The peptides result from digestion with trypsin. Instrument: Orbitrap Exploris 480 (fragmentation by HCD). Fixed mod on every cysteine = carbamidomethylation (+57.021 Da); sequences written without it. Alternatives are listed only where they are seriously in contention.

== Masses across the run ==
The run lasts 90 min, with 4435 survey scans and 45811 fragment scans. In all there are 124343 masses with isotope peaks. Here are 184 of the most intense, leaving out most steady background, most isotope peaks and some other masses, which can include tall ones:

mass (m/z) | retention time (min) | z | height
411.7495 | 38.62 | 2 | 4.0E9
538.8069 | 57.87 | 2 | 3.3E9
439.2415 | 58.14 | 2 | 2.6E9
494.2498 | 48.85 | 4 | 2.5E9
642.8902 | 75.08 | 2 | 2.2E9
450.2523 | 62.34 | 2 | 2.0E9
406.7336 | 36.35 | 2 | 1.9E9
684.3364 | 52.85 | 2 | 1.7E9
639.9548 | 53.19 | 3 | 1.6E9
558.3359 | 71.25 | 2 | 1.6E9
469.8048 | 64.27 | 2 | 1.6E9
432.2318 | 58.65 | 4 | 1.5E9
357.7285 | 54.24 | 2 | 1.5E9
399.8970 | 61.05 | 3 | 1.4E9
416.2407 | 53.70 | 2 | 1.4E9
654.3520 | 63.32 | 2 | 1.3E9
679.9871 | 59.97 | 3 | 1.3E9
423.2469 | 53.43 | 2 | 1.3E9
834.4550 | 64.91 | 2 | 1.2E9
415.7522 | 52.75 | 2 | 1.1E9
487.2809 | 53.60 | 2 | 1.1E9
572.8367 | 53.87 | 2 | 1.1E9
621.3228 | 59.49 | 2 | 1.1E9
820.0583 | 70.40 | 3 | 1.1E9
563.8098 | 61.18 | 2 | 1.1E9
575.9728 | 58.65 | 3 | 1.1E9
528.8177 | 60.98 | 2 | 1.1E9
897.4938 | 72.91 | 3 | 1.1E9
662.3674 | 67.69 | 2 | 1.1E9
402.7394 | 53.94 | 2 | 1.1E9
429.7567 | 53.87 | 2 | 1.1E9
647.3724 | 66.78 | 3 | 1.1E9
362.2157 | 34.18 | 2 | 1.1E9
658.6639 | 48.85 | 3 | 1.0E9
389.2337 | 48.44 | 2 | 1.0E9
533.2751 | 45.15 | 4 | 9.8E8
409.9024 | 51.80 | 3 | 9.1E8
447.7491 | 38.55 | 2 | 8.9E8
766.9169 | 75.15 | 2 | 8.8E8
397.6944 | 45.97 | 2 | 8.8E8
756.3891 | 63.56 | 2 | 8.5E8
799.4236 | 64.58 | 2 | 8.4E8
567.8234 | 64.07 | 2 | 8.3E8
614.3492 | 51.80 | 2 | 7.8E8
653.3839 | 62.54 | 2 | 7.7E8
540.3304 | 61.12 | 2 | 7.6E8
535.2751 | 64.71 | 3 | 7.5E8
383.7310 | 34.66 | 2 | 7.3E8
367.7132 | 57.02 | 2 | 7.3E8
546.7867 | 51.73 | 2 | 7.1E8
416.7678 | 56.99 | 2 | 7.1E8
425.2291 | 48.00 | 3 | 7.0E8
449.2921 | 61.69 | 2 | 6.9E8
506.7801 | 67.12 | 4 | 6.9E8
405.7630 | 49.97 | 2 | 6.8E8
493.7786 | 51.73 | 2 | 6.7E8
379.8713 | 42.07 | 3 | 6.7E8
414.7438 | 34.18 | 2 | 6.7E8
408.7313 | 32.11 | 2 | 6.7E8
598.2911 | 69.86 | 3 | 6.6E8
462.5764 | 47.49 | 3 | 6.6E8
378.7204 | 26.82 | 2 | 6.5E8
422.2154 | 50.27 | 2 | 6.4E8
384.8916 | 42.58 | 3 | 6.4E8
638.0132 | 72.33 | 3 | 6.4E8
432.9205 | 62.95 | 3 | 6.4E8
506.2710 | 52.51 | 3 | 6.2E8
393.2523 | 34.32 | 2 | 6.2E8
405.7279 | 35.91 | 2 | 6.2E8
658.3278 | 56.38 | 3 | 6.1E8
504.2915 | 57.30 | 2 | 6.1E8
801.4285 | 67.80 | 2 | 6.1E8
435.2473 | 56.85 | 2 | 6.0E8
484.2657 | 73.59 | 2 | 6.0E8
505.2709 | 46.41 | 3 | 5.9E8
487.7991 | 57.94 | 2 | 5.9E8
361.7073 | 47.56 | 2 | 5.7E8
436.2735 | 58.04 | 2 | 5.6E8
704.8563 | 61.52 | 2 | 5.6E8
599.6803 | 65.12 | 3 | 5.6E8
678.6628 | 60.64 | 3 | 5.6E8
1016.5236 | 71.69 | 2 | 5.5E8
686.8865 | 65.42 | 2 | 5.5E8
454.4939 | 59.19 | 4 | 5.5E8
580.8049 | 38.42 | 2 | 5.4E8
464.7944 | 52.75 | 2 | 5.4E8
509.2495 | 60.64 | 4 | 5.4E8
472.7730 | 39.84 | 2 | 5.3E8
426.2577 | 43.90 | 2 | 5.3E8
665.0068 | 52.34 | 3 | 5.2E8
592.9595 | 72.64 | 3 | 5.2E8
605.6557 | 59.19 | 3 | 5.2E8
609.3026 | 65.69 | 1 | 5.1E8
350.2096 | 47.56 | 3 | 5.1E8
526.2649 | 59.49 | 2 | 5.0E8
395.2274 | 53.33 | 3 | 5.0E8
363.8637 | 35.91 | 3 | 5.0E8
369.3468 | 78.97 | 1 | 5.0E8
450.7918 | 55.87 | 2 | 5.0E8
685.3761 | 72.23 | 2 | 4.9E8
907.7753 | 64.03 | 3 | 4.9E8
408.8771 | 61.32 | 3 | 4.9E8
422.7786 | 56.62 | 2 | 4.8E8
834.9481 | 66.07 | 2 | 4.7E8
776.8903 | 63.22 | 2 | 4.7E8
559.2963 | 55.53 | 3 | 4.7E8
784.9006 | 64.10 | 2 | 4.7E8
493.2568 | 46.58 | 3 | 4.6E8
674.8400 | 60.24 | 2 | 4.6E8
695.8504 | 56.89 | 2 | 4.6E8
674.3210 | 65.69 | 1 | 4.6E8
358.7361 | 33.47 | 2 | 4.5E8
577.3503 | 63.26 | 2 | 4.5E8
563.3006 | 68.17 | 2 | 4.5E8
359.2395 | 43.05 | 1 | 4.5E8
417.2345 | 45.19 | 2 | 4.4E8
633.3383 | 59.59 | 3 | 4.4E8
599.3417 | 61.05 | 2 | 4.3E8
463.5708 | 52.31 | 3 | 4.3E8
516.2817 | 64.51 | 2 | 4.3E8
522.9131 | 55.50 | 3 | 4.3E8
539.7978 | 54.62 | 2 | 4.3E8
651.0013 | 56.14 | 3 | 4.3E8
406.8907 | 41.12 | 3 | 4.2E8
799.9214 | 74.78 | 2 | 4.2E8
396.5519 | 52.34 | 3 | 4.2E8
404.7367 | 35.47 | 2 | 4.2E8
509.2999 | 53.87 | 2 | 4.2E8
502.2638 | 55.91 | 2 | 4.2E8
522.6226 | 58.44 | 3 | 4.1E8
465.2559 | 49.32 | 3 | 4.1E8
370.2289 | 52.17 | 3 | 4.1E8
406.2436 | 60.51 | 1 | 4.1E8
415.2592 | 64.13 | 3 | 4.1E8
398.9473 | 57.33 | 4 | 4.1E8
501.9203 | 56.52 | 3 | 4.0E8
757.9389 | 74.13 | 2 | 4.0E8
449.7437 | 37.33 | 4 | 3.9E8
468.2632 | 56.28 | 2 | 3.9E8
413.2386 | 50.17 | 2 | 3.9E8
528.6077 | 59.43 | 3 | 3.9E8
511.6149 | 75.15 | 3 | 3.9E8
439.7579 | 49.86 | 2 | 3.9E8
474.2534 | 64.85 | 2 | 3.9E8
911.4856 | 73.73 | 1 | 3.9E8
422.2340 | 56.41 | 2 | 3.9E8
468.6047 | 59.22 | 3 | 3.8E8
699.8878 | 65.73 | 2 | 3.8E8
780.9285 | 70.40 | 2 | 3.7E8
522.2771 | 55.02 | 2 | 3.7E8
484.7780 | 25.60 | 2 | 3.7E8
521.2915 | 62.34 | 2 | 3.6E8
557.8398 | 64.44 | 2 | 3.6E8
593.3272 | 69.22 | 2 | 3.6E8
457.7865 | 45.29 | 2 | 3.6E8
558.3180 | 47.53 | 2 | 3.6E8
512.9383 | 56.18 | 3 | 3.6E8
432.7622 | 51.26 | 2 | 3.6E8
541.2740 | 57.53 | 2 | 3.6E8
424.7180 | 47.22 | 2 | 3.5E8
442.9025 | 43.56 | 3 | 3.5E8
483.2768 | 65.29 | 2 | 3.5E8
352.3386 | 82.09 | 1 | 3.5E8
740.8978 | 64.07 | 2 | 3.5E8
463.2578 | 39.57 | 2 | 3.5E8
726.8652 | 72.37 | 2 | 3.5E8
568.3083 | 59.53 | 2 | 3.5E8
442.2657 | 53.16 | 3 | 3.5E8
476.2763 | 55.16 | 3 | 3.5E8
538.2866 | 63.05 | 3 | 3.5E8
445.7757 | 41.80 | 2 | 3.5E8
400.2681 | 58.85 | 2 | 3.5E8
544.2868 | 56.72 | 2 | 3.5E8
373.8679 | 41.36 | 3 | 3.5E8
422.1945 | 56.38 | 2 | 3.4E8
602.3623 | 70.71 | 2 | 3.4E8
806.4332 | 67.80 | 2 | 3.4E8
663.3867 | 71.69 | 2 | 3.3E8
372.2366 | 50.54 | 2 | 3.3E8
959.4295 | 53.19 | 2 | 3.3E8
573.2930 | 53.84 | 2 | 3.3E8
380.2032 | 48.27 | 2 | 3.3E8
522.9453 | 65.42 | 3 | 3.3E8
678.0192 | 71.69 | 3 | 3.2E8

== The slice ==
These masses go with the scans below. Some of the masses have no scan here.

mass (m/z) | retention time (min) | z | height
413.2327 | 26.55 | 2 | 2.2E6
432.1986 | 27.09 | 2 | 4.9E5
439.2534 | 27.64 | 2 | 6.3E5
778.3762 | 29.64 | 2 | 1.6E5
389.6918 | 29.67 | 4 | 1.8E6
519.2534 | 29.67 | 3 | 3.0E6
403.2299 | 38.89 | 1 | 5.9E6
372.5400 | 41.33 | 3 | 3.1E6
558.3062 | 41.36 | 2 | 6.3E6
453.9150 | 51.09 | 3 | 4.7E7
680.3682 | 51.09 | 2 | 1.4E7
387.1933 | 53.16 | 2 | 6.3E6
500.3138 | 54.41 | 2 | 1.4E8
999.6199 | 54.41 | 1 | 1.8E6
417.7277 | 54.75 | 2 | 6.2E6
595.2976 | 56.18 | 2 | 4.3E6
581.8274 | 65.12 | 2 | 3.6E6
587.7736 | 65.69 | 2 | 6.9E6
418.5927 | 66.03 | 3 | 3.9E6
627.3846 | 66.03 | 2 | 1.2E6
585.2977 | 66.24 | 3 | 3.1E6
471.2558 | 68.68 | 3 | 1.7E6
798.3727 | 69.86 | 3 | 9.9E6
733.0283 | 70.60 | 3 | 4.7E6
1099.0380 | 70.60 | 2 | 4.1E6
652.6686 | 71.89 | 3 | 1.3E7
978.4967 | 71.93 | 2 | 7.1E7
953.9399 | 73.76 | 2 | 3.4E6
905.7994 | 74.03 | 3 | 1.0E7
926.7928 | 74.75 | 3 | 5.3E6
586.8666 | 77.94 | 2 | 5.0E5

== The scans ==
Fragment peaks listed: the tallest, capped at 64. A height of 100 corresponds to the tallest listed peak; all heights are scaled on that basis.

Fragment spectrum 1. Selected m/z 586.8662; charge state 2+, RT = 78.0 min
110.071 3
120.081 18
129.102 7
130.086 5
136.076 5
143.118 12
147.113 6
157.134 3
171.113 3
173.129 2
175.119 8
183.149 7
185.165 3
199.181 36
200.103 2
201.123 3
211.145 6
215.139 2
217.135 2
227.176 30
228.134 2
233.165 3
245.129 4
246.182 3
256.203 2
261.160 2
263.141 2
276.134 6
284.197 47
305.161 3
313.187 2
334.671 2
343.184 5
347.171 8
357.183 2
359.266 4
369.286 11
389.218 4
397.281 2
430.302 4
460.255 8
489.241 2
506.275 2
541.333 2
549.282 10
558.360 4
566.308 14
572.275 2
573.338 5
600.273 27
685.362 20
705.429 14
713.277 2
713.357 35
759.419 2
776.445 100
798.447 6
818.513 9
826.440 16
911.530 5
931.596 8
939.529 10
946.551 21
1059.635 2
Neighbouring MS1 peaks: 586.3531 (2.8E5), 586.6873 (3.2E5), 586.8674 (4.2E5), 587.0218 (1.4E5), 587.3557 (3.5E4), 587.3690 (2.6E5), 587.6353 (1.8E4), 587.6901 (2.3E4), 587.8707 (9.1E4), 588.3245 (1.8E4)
Sequences that fit:
1) LLGIPIPFFR	more likely than not
Assigned peaks:
175.119	y1+
566.308	y4+
776.445	y6+
946.551	y8+
1059.635	y9+
227.176	b2+
284.197	b3+
397.281	b4+
305.161	y2-NH3+
549.282	y4-NH3+
759.419	y6-NH3+
199.181	a2+
256.203	a3+
369.286	a4+
143.118	LG-CO internal
171.113	LG internal
183.149	IP-CO internal
211.145	IP internal
217.135	PF-CO internal
245.129	PF internal
120.081	Imm-F
Apparently also in the isolation window: EREANILLIFQALVK, 3+, precursor 586.35. Ions: y1+ 147.113, y2+ 246.182, y3+ 359.266, y4+ 430.302, y5+ 558.360, b5+ 600.273, y6+ 705.429, b6+ 713.357, y7+ 818.513, b7+ 826.440, y8+ 931.596, b8+ 939.529

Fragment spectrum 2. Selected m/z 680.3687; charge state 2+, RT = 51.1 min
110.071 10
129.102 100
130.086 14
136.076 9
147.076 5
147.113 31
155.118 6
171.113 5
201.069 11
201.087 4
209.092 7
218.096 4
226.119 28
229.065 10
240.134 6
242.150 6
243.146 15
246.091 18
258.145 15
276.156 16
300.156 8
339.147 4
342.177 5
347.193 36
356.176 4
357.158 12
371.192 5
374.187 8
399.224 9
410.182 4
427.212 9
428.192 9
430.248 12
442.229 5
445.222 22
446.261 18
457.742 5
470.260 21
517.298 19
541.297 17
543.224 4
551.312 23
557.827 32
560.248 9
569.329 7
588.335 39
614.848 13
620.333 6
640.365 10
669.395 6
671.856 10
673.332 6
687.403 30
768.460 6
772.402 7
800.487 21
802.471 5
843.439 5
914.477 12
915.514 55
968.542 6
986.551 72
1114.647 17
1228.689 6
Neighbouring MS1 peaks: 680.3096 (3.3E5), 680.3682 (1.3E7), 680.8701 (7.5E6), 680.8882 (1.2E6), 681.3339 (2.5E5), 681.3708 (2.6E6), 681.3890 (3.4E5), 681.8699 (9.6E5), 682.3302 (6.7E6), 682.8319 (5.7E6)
Sequences that fit:
1) MNKADLVAAVAEK	almost certain
Assigned peaks:
147.113	y1+
276.156	y2+
347.193	y3+
446.261	y4+
517.298	y5+
588.335	y6+
687.403	y7+
800.487	y8+
915.514	y9+
986.551	y10+
1114.647	y11+
557.827	y11++
1228.689	y12+
614.848	y12++
246.091	b2+
374.187	b3+
445.222	b4+
560.248	b5+
673.332	b6+
772.402	b7+
843.439	b8+
914.477	b9+
457.742	b9++
129.102	y1-H2O+
130.086	y1-NH3+
258.145	y2-H2O+
669.395	y7-H2O+
968.542	y10-H2O+
229.065	b2-NH3+
356.176	b3-H2O+
357.158	b3-NH3+
427.212	b4-H2O+
428.192	b4-NH3+
543.224	b5-NH3+
218.096	a2+
671.856	p-NH3++
171.113	VA internal
201.087	AE internal
242.150	VAA internal
243.146	NK internal
300.156	ADL internal
371.192	AVAE internal
399.224	ADLV internal

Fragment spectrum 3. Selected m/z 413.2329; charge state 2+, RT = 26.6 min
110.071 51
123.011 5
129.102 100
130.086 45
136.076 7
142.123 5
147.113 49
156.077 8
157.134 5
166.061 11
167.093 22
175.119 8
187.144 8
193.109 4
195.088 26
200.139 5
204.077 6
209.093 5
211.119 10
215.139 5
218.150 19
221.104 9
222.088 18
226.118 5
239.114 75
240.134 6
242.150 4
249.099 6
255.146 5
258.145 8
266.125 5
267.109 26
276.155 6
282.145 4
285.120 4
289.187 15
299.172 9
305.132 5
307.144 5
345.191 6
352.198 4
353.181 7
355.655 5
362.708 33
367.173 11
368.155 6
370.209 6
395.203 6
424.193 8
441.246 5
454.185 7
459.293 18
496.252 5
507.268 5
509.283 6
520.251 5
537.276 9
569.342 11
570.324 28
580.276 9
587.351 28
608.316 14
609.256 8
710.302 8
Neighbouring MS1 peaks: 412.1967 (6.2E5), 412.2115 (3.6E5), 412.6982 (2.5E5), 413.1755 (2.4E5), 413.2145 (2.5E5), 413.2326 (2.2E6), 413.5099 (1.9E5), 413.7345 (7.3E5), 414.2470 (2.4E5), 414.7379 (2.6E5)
Sequences that fit:
1) THQGIAAK	almost certain
Assigned peaks:
147.113	y1+
218.150	y2+
289.187	y3+
459.293	y5+
587.351	y6+
362.708	y7++
239.114	b2+
367.173	b3+
424.193	b4+
537.276	b5+
608.316	b6+
129.102	y1-H2O+
130.086	y1-NH3+
200.139	y2-H2O+
570.324	y6-NH3+
221.104	b2-H2O+
520.251	b5-NH3+
211.119	a2+
509.283	a5+
242.150	GIA internal
266.125	HQ internal
299.172	QGI internal
370.209	QGIA internal
110.071	Imm-H

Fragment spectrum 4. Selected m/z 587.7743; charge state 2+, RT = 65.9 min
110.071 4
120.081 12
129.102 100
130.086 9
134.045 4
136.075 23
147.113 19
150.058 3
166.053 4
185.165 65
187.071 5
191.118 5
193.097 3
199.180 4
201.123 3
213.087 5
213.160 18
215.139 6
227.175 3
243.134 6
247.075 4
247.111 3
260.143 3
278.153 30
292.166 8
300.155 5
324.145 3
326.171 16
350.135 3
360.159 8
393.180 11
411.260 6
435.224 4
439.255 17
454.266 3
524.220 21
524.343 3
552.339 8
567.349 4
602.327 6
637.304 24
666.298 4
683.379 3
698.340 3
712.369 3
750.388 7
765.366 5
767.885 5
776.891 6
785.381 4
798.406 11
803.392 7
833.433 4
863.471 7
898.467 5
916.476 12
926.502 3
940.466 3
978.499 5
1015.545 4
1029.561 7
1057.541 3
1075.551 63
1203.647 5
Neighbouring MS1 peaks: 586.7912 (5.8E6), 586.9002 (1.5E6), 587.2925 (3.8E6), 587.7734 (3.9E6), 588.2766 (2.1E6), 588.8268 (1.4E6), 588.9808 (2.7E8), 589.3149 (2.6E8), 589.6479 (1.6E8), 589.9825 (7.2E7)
Sequences that fit: unassigned

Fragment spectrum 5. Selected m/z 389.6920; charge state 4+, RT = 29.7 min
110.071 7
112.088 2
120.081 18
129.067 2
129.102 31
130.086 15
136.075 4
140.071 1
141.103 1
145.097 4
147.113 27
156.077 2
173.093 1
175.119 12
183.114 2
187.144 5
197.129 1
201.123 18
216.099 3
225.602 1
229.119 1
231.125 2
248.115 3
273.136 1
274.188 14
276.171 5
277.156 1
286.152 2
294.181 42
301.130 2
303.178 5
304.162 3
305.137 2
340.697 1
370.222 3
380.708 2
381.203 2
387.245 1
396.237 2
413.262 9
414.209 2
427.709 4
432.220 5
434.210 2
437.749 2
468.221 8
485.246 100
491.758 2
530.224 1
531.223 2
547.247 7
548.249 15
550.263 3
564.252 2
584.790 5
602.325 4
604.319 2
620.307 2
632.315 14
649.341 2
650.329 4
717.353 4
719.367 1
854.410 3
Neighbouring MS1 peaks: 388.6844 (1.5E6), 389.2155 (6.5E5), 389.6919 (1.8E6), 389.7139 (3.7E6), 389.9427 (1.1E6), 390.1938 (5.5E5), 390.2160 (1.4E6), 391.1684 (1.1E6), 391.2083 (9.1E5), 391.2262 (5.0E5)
Sequences that fit:
1) SQTAADKHDGLEQR	highly likely
Assigned peaks:
175.119	y1+
303.178	y2+
432.220	y3+
602.325	y5+
717.353	y6+
854.410	y7+
427.709	y7++
491.758	y8++
584.790	y10++
620.307	y11++
216.099	b2+
286.152	y2-NH3+
414.209	y3-H2O+
110.071	Imm-H
112.088	Imm-R-NH3

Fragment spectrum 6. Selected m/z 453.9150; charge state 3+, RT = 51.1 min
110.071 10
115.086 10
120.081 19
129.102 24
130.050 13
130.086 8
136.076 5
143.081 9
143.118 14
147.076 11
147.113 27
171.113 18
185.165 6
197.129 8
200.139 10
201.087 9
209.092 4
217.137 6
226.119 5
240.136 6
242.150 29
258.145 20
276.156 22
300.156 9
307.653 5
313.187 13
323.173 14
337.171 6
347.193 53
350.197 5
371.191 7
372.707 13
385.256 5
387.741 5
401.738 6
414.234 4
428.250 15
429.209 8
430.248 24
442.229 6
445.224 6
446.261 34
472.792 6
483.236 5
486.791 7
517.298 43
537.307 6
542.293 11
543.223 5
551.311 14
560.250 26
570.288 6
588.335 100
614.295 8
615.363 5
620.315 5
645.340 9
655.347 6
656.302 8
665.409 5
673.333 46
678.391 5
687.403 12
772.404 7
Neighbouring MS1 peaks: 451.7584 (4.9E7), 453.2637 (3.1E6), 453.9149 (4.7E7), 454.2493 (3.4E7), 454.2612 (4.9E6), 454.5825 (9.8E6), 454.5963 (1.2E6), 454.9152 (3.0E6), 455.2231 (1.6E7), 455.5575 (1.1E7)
Same neutral mass as scan 2, in a different charge state and at about the same time. The peaks in common include that scan's b7+, y1+, y2+, y3+, y4+, y5+, y6+ and y7+.
Sequences that fit:
1) MNKADLVAAVAEK	almost certain
Assigned peaks:
147.113	y1+
276.156	y2+
347.193	y3+
446.261	y4+
517.298	y5+
588.335	y6+
687.403	y7+
445.224	b4+
560.250	b5+
673.333	b6+
337.171	b6++
772.404	b7+
129.102	y1-H2O+
130.086	y1-NH3+
258.145	y2-H2O+
428.250	y4-H2O+
543.223	b5-NH3+
656.302	b6-NH3+
645.340	a6+
115.086	AA-CO internal
143.081	AA internal
143.118	VA-CO internal
171.113	VA internal
200.139	KA internal
201.087	AE internal
242.150	VAA internal
300.156	ADL internal
313.187	AAVA internal
371.191	AVAE internal
429.209	NKAD internal

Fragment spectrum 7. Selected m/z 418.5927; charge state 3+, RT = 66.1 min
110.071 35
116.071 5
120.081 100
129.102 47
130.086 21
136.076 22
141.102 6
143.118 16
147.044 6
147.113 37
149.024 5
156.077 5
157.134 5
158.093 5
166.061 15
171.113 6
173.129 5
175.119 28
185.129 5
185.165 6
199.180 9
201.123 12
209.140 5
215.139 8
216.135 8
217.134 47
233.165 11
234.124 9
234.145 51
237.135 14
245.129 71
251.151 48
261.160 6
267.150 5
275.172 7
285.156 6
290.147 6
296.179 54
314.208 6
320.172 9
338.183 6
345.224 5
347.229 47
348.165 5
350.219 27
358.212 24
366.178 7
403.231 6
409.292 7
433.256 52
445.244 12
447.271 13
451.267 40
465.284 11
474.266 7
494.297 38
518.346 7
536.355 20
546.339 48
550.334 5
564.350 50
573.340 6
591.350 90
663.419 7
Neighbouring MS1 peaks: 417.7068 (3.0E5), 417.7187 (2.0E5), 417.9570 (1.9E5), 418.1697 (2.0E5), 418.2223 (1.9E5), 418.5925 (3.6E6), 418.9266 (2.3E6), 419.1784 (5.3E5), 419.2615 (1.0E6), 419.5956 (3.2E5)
Sequences that fit:
1) IHVTLVPFLSK	almost certain
Assigned peaks:
147.113	y1+
234.145	y2+
347.229	y3+
494.297	y4+
591.350	y5+
296.179	y5++
251.151	b2+
350.219	b3+
451.267	b4+
564.350	b5+
663.419	b6+
129.102	y1-H2O+
130.086	y1-NH3+
216.135	y2-H2O+
573.340	y5-H2O+
433.256	b4-H2O+
217.134	b4-H2O++
546.339	b5-H2O+
536.355	a5+
173.129	VT-CO internal
201.123	VT internal
209.140	HV-CO internal
215.139	TL internal
233.165	FL-CO internal
237.135	HV internal
245.129	PF internal
261.160	FL internal
314.208	VTL internal
320.172	HVT-H2O internal
338.183	HVT internal
358.212	PFL internal
445.244	PFLS internal
110.071	Imm-H
120.081	Imm-F

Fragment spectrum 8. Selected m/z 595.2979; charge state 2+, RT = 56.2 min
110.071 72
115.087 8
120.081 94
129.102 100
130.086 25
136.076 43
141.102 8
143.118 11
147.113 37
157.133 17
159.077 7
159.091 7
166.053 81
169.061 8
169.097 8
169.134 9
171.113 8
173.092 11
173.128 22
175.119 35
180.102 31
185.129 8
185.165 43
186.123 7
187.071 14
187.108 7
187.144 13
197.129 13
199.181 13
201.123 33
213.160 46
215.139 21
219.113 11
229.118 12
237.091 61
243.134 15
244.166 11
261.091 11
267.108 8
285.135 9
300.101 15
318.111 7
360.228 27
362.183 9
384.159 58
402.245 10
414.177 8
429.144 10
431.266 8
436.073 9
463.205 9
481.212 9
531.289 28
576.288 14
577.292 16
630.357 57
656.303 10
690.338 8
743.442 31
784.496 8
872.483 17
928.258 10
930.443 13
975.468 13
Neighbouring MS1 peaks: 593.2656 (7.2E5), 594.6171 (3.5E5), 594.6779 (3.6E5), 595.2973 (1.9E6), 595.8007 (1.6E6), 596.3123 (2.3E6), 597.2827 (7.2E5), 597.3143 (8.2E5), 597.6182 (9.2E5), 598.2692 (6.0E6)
Sequences that fit:
1) EGMEIVEINR	almost certain
Assigned peaks:
175.119	y1+
402.245	y3+
531.289	y4+
630.357	y5+
743.442	y6+
872.483	y7+
187.071	b2+
318.111	b3+
169.061	b2-H2O+
300.101	b3-H2O+
429.144	b4-H2O+
159.077	a2+

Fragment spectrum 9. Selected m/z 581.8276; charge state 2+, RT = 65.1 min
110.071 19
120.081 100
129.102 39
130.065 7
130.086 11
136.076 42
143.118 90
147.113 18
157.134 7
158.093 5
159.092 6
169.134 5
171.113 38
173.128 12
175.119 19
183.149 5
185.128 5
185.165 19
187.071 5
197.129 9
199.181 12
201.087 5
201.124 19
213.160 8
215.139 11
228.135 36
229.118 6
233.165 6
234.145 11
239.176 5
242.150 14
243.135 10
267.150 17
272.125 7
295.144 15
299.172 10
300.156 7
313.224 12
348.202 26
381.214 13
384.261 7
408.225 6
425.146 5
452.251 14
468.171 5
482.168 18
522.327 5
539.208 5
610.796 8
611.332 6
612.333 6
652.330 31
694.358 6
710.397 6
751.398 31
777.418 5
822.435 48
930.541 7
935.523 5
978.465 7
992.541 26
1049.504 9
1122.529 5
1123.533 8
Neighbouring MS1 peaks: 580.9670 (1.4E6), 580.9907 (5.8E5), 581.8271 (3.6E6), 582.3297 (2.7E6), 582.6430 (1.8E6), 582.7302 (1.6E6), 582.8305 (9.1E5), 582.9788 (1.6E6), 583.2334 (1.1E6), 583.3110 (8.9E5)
Sequences that fit:
1) GIGLAVAEAFSK	almost certain
Assigned peaks:
147.113	y1+
234.145	y2+
381.214	y3+
452.251	y4+
652.330	y6+
751.398	y7+
822.435	y8+
935.523	y9+
992.541	y10+
171.113	b2+
228.135	b3+
129.102	y1-H2O+
130.086	y1-NH3+
143.118	a2+
157.134	LA-CO internal
185.128	LA internal
201.087	AE internal
242.150	GLA internal
272.125	AEA internal
300.156	VAE internal
120.081	Imm-F

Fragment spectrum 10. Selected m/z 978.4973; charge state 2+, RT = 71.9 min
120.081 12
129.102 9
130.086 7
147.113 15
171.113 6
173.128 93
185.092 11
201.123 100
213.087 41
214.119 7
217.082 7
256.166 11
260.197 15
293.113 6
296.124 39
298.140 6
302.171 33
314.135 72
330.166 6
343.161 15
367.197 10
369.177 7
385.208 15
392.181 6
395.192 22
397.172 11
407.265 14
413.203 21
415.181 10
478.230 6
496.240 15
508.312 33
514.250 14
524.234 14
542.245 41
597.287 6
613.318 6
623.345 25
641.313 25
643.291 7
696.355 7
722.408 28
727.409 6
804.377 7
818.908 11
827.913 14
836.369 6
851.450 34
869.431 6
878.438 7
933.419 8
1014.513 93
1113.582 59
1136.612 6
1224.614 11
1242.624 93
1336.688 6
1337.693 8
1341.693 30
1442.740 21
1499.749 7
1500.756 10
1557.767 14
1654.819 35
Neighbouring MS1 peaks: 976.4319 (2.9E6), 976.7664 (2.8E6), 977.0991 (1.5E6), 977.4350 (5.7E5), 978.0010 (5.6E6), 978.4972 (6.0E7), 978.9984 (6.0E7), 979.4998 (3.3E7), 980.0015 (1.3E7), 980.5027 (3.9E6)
Sequences that fit:
1) SLTPDTVEVYEVDTFLK	almost certain
Assigned peaks:
147.113	y1+
260.197	y2+
407.265	y3+
508.312	y4+
623.345	y5+
722.408	y6+
851.450	y7+
1014.513	y8+
1113.582	y9+
1242.624	y10+
1341.693	y11+
1442.740	y12+
1557.767	y13+
1654.819	y14+
827.913	y14++
878.438	y15++
201.123	b2+
302.171	b3+
514.250	b5+
129.102	y1-H2O+
130.086	y1-NH3+
1224.614	y10-H2O+
818.908	y14-H2O++
869.431	y15-H2O++
496.240	b5-H2O+
597.287	b6-H2O+
696.355	b7-H2O+
173.128	a2+
185.092	PD-CO internal
213.087	PD internal
217.082	DT internal
293.113	YE internal
296.124	TPD-H2O internal
314.135	TPD internal
330.166	TVE internal
392.181	EVY internal
413.203	PDTV internal
415.181	TPDT internal
542.245	PDTVE internal
641.313	PDTVEV internal
120.081	Imm-F

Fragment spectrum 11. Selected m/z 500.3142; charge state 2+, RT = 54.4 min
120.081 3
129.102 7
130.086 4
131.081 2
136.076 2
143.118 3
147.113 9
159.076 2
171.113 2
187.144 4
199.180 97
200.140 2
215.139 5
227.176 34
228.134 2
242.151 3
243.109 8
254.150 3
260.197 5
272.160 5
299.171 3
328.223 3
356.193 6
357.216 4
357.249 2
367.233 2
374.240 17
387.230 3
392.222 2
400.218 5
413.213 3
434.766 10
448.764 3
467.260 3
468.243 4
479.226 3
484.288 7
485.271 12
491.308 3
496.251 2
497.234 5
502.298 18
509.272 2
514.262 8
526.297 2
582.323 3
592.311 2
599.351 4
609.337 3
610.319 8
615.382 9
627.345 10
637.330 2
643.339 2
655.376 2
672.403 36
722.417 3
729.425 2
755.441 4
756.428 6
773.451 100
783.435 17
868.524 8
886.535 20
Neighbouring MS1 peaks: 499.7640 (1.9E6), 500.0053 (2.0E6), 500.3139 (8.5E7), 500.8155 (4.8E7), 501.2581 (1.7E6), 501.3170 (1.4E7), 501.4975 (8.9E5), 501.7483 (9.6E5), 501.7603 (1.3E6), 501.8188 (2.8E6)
Sequences that fit:
1) ILTGIQNLK	almost certain
Assigned peaks:
147.113	y1+
260.197	y2+
374.240	y3+
502.298	y4+
615.382	y5+
672.403	y6+
773.451	y7+
387.230	y7++
886.535	y8+
227.176	b2+
328.223	b3+
129.102	y1-H2O+
130.086	y1-NH3+
357.216	y3-NH3+
484.288	y4-H2O+
485.271	y4-NH3+
655.376	y6-NH3+
755.441	y7-H2O+
756.428	y7-NH3+
868.524	y8-H2O+
434.766	y8-H2O++
367.233	b4-H2O+
722.417	b7-H2O+
199.180	a2+
491.308	p-H2O++
131.081	TG-CO internal
143.118	GI-CO internal
159.076	TG internal
171.113	GI internal
187.144	LT-CO internal
200.140	NL-CO internal
215.139	LT internal
228.134	NL internal
242.151	IQ internal
243.109	QN internal
254.150	LTG-H2O internal
272.160	LTG internal
299.171	GIQ internal
356.193	IQN internal
400.218	TGIQ internal
413.213	GIQN internal

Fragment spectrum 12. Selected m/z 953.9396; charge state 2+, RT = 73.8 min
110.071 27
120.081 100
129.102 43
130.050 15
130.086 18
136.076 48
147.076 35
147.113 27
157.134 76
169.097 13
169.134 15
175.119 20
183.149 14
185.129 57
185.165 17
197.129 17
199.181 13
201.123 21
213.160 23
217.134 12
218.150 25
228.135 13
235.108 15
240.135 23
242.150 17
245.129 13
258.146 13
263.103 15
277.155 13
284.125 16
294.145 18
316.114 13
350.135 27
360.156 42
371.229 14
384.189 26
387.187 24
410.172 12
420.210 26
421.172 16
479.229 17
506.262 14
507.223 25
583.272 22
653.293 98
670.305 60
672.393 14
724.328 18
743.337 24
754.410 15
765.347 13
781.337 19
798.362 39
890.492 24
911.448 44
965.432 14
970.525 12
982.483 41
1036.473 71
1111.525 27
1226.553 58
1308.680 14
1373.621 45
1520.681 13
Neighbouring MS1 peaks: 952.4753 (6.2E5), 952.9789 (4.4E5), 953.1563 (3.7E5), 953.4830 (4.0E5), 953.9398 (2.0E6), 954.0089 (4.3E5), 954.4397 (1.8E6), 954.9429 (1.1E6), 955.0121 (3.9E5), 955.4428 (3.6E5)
Sequences that fit:
1) ALSDFFDEALQSYSDAK	almost certain
Assigned peaks:
147.113	y1+
218.150	y2+
420.210	y4+
583.272	y5+
670.305	y6+
798.362	y7+
911.448	y8+
982.483	y9+
1111.525	y10+
1226.553	y11+
1373.621	y12+
1520.681	y13+
185.129	b2+
387.187	b4+
129.102	y1-H2O+
130.086	y1-NH3+
201.123	y2-NH3+
781.337	y7-NH3+
157.134	a2+
235.108	DF-CO internal
242.150	LQ internal
263.103	DF internal
316.114	DEA internal
350.135	SDF internal
410.172	DFF internal
120.081	Imm-F
136.076	Imm-Y

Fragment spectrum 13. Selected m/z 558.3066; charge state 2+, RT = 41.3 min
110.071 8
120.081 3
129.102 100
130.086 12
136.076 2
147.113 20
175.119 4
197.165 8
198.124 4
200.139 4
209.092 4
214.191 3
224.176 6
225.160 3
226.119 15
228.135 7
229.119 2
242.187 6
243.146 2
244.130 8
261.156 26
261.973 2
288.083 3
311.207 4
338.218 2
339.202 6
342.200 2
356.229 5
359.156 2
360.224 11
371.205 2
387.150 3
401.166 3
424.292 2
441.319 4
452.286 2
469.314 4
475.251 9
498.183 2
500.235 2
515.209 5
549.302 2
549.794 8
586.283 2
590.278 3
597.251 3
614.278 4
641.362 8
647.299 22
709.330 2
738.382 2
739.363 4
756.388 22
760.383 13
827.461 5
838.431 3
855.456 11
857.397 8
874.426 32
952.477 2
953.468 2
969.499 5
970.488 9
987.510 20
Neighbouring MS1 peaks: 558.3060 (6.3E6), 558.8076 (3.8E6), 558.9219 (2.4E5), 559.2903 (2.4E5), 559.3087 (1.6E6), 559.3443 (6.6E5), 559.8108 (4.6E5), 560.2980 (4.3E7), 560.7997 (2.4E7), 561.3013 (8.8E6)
Sequences that fit:
1) KLNLGDDVNK	almost certain
Assigned peaks:
147.113	y1+
261.156	y2+
360.224	y3+
475.251	y4+
590.278	y5+
647.299	y6+
760.383	y7+
874.426	y8+
987.510	y9+
242.187	b2+
356.229	b3+
469.314	b4+
641.362	b6+
756.388	b7+
855.456	b8+
969.499	b9+
129.102	y1-H2O+
130.086	y1-NH3+
243.146	y2-H2O+
244.130	y2-NH3+
857.397	y8-NH3+
970.488	y9-NH3+
224.176	b2-H2O+
225.160	b2-NH3+
338.218	b3-H2O+
339.202	b3-NH3+
452.286	b4-NH3+
738.382	b7-H2O+
739.363	b7-NH3+
838.431	b8-NH3+
952.477	b9-NH3+
214.191	a2+
441.319	a4+
827.461	a8+
549.302	p-H2O++
549.794	p-NH3++
200.139	LN-CO internal
228.135	LN internal
288.083	GDD internal
387.150	GDDV internal
401.166	LGDD internal

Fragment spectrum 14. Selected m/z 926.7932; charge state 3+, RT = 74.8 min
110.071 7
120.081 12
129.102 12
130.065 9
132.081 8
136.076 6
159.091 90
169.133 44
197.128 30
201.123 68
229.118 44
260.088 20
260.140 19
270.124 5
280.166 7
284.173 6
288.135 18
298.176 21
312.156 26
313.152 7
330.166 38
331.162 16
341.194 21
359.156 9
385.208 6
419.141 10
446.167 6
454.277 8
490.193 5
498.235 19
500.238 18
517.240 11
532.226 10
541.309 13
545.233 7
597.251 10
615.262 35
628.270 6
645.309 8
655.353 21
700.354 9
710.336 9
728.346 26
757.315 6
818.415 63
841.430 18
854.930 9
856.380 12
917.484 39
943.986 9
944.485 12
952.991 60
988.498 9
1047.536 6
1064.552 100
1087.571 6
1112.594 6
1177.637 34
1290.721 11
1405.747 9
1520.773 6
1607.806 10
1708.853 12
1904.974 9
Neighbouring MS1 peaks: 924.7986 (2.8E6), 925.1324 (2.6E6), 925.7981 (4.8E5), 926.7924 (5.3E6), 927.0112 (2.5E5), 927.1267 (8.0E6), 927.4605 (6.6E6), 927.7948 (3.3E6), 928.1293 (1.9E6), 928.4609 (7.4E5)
Sequences that fit:
1) DLTWSDGVPVTSDDLIFVYNSIGHK	almost certain
Assigned peaks:
284.173	y2+
341.194	y3+
454.277	y4+
541.309	y5+
655.353	y6+
818.415	y7+
917.484	y8+
1064.552	y9+
1177.637	y10+
1290.721	y11+
1405.747	y12+
1520.773	y13+
1607.806	y14+
1708.853	y15+
854.930	y15++
1904.974	y17+
952.991	y17++
229.118	b2+
330.166	b3+
129.102	y1-H2O+
943.986	y17-H2O++
944.485	y17-NH3++
312.156	b3-H2O+
498.235	b4-H2O+
757.315	b7-H2O+
856.380	b8-H2O+
201.123	a2+
169.133	VP-CO internal
197.128	VP internal
260.088	SDG internal
260.140	TW-CO internal
270.124	TW-H2O internal
280.166	PVT-H2O internal
288.135	TW internal
298.176	PVT internal
359.156	SDGV internal
385.208	PVTS internal
419.141	TSDD internal
446.167	WSDG internal
490.193	TWSD internal
500.238	PVTSD internal
615.262	PVTSDD internal
110.071	Imm-H
120.081	Imm-F
136.076	Imm-Y
159.091	Imm-W

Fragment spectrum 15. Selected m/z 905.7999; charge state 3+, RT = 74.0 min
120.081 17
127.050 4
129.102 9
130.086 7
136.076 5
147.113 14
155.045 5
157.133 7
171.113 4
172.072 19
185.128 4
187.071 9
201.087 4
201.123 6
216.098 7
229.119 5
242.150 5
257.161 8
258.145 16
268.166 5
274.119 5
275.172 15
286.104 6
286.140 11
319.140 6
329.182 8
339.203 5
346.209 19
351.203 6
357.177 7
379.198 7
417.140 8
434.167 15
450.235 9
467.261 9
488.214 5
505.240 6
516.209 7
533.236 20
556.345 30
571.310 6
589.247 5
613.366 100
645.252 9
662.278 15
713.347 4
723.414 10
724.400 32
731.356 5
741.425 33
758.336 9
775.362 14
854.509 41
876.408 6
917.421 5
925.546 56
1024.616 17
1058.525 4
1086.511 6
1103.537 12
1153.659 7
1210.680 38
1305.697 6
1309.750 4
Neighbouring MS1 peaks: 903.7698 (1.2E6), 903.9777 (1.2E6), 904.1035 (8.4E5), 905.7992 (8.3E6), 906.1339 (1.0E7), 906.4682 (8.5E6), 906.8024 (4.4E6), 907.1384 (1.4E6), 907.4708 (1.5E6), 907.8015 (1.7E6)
Sequences that fit:
1) GNFDVEITNISDTVGEVAIQGPLAQK	almost certain
Assigned peaks:
147.113	y1+
275.172	y2+
346.209	y3+
556.345	y5+
613.366	y6+
741.425	y7+
854.509	y8+
925.546	y9+
1024.616	y10+
1153.659	y11+
1210.680	y12+
1309.750	y13+
172.072	b2+
319.140	b3+
434.167	b4+
533.236	b5+
662.278	b6+
775.362	b7+
876.408	b8+
1103.537	b10+
129.102	y1-H2O+
130.086	y1-NH3+
257.161	y2-H2O+
258.145	y2-NH3+
329.182	y3-NH3+
724.400	y7-NH3+
155.045	b2-NH3+
417.140	b4-NH3+
516.209	b5-NH3+
645.252	b6-NH3+
758.336	b7-NH3+
1086.511	b10-NH3+
505.240	a5+
157.133	AI-CO internal
171.113	VA internal
185.128	AI internal
187.071	GE internal
201.123	IS internal
216.098	TN internal
229.119	VE internal
242.150	IQ internal
268.166	GPL internal
286.140	VGE internal
339.203	GPLA internal
357.177	GEVA internal
120.081	Imm-F

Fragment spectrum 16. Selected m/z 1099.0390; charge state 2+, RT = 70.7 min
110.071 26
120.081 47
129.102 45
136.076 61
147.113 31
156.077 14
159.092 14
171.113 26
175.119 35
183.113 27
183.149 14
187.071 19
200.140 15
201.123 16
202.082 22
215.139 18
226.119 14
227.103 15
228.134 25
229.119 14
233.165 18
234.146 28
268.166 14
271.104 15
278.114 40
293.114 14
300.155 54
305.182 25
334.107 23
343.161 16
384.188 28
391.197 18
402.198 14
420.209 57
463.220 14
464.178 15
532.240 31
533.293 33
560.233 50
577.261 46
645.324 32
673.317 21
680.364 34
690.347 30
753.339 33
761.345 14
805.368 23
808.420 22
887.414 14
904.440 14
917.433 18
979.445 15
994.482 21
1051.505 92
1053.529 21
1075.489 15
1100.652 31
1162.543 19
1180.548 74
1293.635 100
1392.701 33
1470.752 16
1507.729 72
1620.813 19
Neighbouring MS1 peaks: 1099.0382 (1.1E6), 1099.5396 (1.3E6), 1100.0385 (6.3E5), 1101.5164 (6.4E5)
Sequences that fit:
1) LGEYNIDVLEGGEQFIDASK	almost certain
Assigned peaks:
147.113	y1+
234.146	y2+
305.182	y3+
420.209	y4+
533.293	y5+
680.364	y6+
808.420	y7+
994.482	y9+
1051.505	y10+
1180.548	y11+
1293.635	y12+
1392.701	y13+
1507.729	y14+
1620.813	y15+
171.113	b2+
300.155	b3+
463.220	b4+
577.261	b5+
690.347	b6+
805.368	b7+
904.440	b8+
129.102	y1-H2O+
402.198	y4-H2O+
1162.543	y11-H2O+
560.233	b5-NH3+
673.317	b6-NH3+
887.414	b8-NH3+
187.071	GE internal
200.140	NI-CO internal
201.123	ID-CO internal
228.134	NI internal
229.119	ID internal
278.114	YN internal
293.114	EY internal
343.161	NID internal
391.197	YNI internal
464.178	GEYN internal
120.081	Imm-F
136.076	Imm-Y

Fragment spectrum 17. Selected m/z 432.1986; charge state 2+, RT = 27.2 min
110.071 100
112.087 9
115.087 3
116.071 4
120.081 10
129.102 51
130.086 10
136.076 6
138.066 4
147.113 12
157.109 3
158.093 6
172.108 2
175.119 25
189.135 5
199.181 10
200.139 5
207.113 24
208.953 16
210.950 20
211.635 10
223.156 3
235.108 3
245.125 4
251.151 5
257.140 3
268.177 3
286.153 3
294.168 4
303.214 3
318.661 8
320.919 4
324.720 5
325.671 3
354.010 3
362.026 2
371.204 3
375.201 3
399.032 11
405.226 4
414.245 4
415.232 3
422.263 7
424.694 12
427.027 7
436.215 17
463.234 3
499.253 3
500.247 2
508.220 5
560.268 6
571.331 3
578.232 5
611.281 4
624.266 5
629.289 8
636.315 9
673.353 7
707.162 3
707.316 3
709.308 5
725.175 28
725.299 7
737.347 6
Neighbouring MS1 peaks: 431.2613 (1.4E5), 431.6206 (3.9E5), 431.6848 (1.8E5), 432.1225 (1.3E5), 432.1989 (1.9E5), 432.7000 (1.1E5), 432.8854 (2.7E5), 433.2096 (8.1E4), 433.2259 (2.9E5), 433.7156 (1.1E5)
Sequences that fit:
1) SFEEHSK	highly likely
Assigned peaks:
147.113	y1+
371.204	y3+
500.247	y4+
629.289	y5+
235.108	b2+
129.102	y1-H2O+
130.086	y1-NH3+
611.281	y5-H2O+
207.113	a2+
110.071	Imm-H
120.081	Imm-F

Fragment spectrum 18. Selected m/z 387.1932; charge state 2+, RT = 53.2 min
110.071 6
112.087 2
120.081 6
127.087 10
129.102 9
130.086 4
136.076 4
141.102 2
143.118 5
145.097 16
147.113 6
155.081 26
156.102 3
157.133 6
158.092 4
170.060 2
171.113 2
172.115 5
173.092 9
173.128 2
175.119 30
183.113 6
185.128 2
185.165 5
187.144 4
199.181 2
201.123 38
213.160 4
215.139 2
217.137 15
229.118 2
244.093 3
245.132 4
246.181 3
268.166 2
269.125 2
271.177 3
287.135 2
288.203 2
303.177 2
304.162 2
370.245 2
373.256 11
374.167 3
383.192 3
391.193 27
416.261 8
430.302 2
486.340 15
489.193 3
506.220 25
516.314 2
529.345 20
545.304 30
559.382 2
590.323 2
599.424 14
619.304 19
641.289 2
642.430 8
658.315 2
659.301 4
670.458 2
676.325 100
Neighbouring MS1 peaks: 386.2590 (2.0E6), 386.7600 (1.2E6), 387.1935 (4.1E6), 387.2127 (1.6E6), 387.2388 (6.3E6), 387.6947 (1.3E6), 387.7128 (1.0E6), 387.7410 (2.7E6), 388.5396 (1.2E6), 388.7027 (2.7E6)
Sequences that fit:
1) PGIDSER	almost certain
Assigned peaks:
175.119	y1+
304.162	y2+
391.193	y3+
506.220	y4+
619.304	y5+
676.325	y6+
155.081	b2+
268.166	b3+
383.192	b4+
158.092	y1-NH3+
287.135	y2-NH3+
374.167	y3-NH3+
489.193	y4-NH3+
658.315	y6-H2O+
659.301	y6-NH3+
127.087	a2+
143.118	GI-CO internal
171.113	GI internal
201.123	ID-CO internal
229.118	ID internal
112.087	Imm-R-NH3

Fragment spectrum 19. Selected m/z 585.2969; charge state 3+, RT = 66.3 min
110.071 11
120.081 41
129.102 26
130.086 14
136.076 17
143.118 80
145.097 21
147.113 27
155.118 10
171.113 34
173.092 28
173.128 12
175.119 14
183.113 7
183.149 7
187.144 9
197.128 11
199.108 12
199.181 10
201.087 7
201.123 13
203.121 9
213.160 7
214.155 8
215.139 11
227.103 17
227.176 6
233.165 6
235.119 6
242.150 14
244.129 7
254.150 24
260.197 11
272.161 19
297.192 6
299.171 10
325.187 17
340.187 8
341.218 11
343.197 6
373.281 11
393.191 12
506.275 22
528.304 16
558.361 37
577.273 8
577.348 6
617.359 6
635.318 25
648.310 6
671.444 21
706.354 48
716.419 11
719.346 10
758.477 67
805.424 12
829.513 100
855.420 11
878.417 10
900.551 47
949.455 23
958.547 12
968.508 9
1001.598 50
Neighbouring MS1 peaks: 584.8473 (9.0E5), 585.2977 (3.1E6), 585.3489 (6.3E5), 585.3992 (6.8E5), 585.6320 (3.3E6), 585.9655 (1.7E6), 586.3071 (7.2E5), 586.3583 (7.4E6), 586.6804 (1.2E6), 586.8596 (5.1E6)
Sequences that fit:
1) VMPHNIDAAVAEIMSR	highly likely
Assigned peaks:
175.119	y1+
393.191	y3+
506.275	y4+
635.318	y5+
706.354	y6+
805.424	y7+
878.417	b8+
949.455	b9+
203.121	a2+
110.071	Imm-H

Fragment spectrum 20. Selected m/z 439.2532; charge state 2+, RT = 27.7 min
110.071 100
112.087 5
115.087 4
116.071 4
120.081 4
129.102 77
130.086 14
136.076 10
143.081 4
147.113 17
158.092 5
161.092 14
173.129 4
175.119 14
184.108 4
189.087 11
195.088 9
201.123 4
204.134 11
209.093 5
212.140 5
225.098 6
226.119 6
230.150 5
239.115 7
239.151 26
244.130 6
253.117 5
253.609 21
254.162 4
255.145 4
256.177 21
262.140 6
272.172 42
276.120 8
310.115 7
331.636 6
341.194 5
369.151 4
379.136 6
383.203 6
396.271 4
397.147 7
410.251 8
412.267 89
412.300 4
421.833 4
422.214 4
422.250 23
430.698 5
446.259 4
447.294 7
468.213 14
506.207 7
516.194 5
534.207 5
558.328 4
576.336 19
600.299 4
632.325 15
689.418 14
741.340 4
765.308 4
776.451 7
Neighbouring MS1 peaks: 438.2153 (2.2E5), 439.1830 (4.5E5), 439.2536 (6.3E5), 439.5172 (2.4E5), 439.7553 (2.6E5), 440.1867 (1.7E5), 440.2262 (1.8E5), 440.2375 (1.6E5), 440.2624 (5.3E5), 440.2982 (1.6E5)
Sequences that fit:
1) TSIEATKK	highly likely
Assigned peaks:
147.113	y1+
447.294	y4+
576.336	y5+
689.418	y6+
776.451	y7+
189.087	b2+
129.102	y1-H2O+
130.086	y1-NH3+
558.328	y5-H2O+
161.092	a2+

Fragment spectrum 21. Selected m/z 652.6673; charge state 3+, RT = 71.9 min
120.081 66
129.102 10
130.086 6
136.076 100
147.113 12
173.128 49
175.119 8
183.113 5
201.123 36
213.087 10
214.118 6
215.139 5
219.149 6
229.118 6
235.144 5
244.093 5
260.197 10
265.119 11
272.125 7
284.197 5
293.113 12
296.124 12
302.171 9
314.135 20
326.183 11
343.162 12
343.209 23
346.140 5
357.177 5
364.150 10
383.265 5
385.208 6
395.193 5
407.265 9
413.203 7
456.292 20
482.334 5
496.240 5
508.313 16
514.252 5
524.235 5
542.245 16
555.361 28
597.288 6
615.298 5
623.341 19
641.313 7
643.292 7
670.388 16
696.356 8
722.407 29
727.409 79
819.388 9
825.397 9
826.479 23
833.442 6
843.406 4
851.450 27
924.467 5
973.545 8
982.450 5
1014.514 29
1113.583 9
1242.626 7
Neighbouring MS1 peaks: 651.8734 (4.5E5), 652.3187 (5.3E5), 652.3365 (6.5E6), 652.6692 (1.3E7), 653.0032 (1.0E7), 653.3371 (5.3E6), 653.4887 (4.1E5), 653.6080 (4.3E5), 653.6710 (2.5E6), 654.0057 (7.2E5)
The same neutral mass as scan 10, at another charge and at about the same time. Recurring here: scan 10's y3+, y4+, y5+, y6+, y7+, y8+, y9+ and y10+.
Sequences that fit:
1) SLTPDTVEVYEVDTFLK	almost certain
Assigned peaks:
147.113	y1+
260.197	y2+
407.265	y3+
508.313	y4+
623.341	y5+
722.407	y6+
851.450	y7+
1014.514	y8+
1113.583	y9+
1242.626	y10+
201.123	b2+
302.171	b3+
514.252	b5+
615.298	b6+
843.406	b8+
129.102	y1-H2O+
130.086	y1-NH3+
833.442	y7-H2O+
183.113	b2-H2O+
496.240	b5-H2O+
597.288	b6-H2O+
696.356	b7-H2O+
825.397	b8-H2O+
924.467	b9-H2O+
173.128	a2+
213.087	PD internal
215.139	LT internal
229.118	VE internal
265.119	YE-CO internal
293.113	YE internal
296.124	TPD-H2O internal
314.135	TPD internal
346.140	DTF-H2O internal
364.150	DTF internal
413.203	PDTV internal
542.245	PDTVE internal
641.313	PDTVEV internal
120.081	Imm-F
136.076	Imm-Y

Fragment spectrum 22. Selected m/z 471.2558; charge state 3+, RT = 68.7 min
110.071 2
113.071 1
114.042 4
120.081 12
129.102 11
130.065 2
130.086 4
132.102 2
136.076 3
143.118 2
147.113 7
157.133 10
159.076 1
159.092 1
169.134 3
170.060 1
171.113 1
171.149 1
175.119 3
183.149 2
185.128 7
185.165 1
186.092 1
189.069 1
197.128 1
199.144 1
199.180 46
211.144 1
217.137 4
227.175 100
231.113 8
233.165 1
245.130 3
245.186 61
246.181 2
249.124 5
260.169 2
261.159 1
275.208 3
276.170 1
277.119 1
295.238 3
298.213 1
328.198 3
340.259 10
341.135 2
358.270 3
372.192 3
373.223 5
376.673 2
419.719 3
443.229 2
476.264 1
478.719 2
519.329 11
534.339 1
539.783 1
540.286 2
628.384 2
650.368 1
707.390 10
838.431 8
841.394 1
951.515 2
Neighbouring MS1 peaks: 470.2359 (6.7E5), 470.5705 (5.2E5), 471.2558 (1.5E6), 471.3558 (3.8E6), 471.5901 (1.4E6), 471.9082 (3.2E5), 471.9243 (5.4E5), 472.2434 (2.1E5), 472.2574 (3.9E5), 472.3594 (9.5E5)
Sequences that fit:
1) EFLALMGMPFKK	almost certain
Assigned peaks:
147.113	y1+
275.208	y2+
519.329	y4+
260.169	y4++
650.368	y5+
707.390	y6+
838.431	y7+
419.719	y7++
951.515	y8+
476.264	y8++
277.119	b2+
129.102	y1-H2O+
130.086	y1-NH3+
372.192	b3-H2O+
443.229	b4-H2O+
249.124	a2+
120.081	Imm-F

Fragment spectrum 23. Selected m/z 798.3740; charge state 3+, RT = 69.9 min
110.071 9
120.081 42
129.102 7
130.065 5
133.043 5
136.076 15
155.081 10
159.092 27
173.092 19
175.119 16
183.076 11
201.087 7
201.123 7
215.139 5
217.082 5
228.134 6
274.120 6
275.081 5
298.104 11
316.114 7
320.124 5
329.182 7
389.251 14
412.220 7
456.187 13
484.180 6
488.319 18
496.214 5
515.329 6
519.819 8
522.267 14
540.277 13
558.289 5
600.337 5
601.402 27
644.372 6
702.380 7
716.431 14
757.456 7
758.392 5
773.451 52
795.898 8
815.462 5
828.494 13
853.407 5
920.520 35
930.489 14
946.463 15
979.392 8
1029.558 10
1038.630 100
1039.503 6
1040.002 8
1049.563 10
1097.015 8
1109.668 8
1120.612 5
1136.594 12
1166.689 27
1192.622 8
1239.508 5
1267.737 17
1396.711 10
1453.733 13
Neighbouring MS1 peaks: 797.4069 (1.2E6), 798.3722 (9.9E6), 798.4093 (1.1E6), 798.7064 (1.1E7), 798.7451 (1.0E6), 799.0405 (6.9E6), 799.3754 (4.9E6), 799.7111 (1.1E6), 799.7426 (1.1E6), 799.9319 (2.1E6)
Sequences that fit:
1) EADWSVDHGPYSEFGDLVTLR	almost certain
Assigned peaks:
175.119	y1+
389.251	y3+
488.319	y4+
601.402	y5+
716.431	y6+
773.451	y7+
920.520	y8+
1049.563	y9+
1136.594	y10+
1396.711	y12+
1453.733	y13+
795.898	y14++
853.407	y15++
946.463	y17++
1039.503	y18++
1097.015	y19++
201.087	b2+
316.114	b3+
183.076	b2-H2O+
298.104	b3-H2O+
484.180	b4-H2O+
979.392	b9-H2O+
1239.508	b11-H2O+
173.092	a2+
155.081	GP internal
201.123	VT internal
215.139	TL internal
217.082	SE internal
274.120	WS internal
320.124	FGD internal
110.071	Imm-H
120.081	Imm-F
136.076	Imm-Y
159.092	Imm-W
1040.002	y18++ 13C

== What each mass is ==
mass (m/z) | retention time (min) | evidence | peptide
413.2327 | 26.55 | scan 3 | THQGIAAK
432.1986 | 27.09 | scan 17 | SFEEHSK
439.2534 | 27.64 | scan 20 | TSIEATKK
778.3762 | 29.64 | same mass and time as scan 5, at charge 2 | SQTAADKHDGLEQR
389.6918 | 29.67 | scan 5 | SQTAADKHDGLEQR
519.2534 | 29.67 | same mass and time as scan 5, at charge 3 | SQTAADKHDGLEQR
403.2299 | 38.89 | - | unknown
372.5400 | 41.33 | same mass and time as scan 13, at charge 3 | KLNLGDDVNK
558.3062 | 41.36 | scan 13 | KLNLGDDVNK
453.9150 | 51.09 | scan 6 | MNKADLVAAVAEK
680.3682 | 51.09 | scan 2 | MNKADLVAAVAEK
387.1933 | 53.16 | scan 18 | PGIDSER
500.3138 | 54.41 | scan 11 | ILTGIQNLK
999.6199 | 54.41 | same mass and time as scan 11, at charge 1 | ILTGIQNLK
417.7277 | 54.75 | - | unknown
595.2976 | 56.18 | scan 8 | EGMEIVEINR
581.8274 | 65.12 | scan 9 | GIGLAVAEAFSK
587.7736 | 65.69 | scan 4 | unknown
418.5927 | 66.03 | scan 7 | IHVTLVPFLSK
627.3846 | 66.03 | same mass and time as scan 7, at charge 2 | IHVTLVPFLSK
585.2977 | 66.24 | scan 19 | VMPHNIDAAVAEIMSR
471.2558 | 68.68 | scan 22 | EFLALMGMPFKK
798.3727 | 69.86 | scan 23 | EADWSVDHGPYSEFGDLVTLR
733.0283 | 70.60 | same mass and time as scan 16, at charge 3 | LGEYNIDVLEGGEQFIDASK
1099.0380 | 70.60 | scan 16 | LGEYNIDVLEGGEQFIDASK
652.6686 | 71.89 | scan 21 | SLTPDTVEVYEVDTFLK
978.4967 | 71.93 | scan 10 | SLTPDTVEVYEVDTFLK
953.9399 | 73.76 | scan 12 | ALSDFFDEALQSYSDAK
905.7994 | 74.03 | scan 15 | GNFDVEITNISDTVGEVAIQGPLAQK
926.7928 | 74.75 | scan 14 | DLTWSDGVPVTSDDLIFVYNSIGHK
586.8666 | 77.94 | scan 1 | LLGIPIPFFR (uncertain)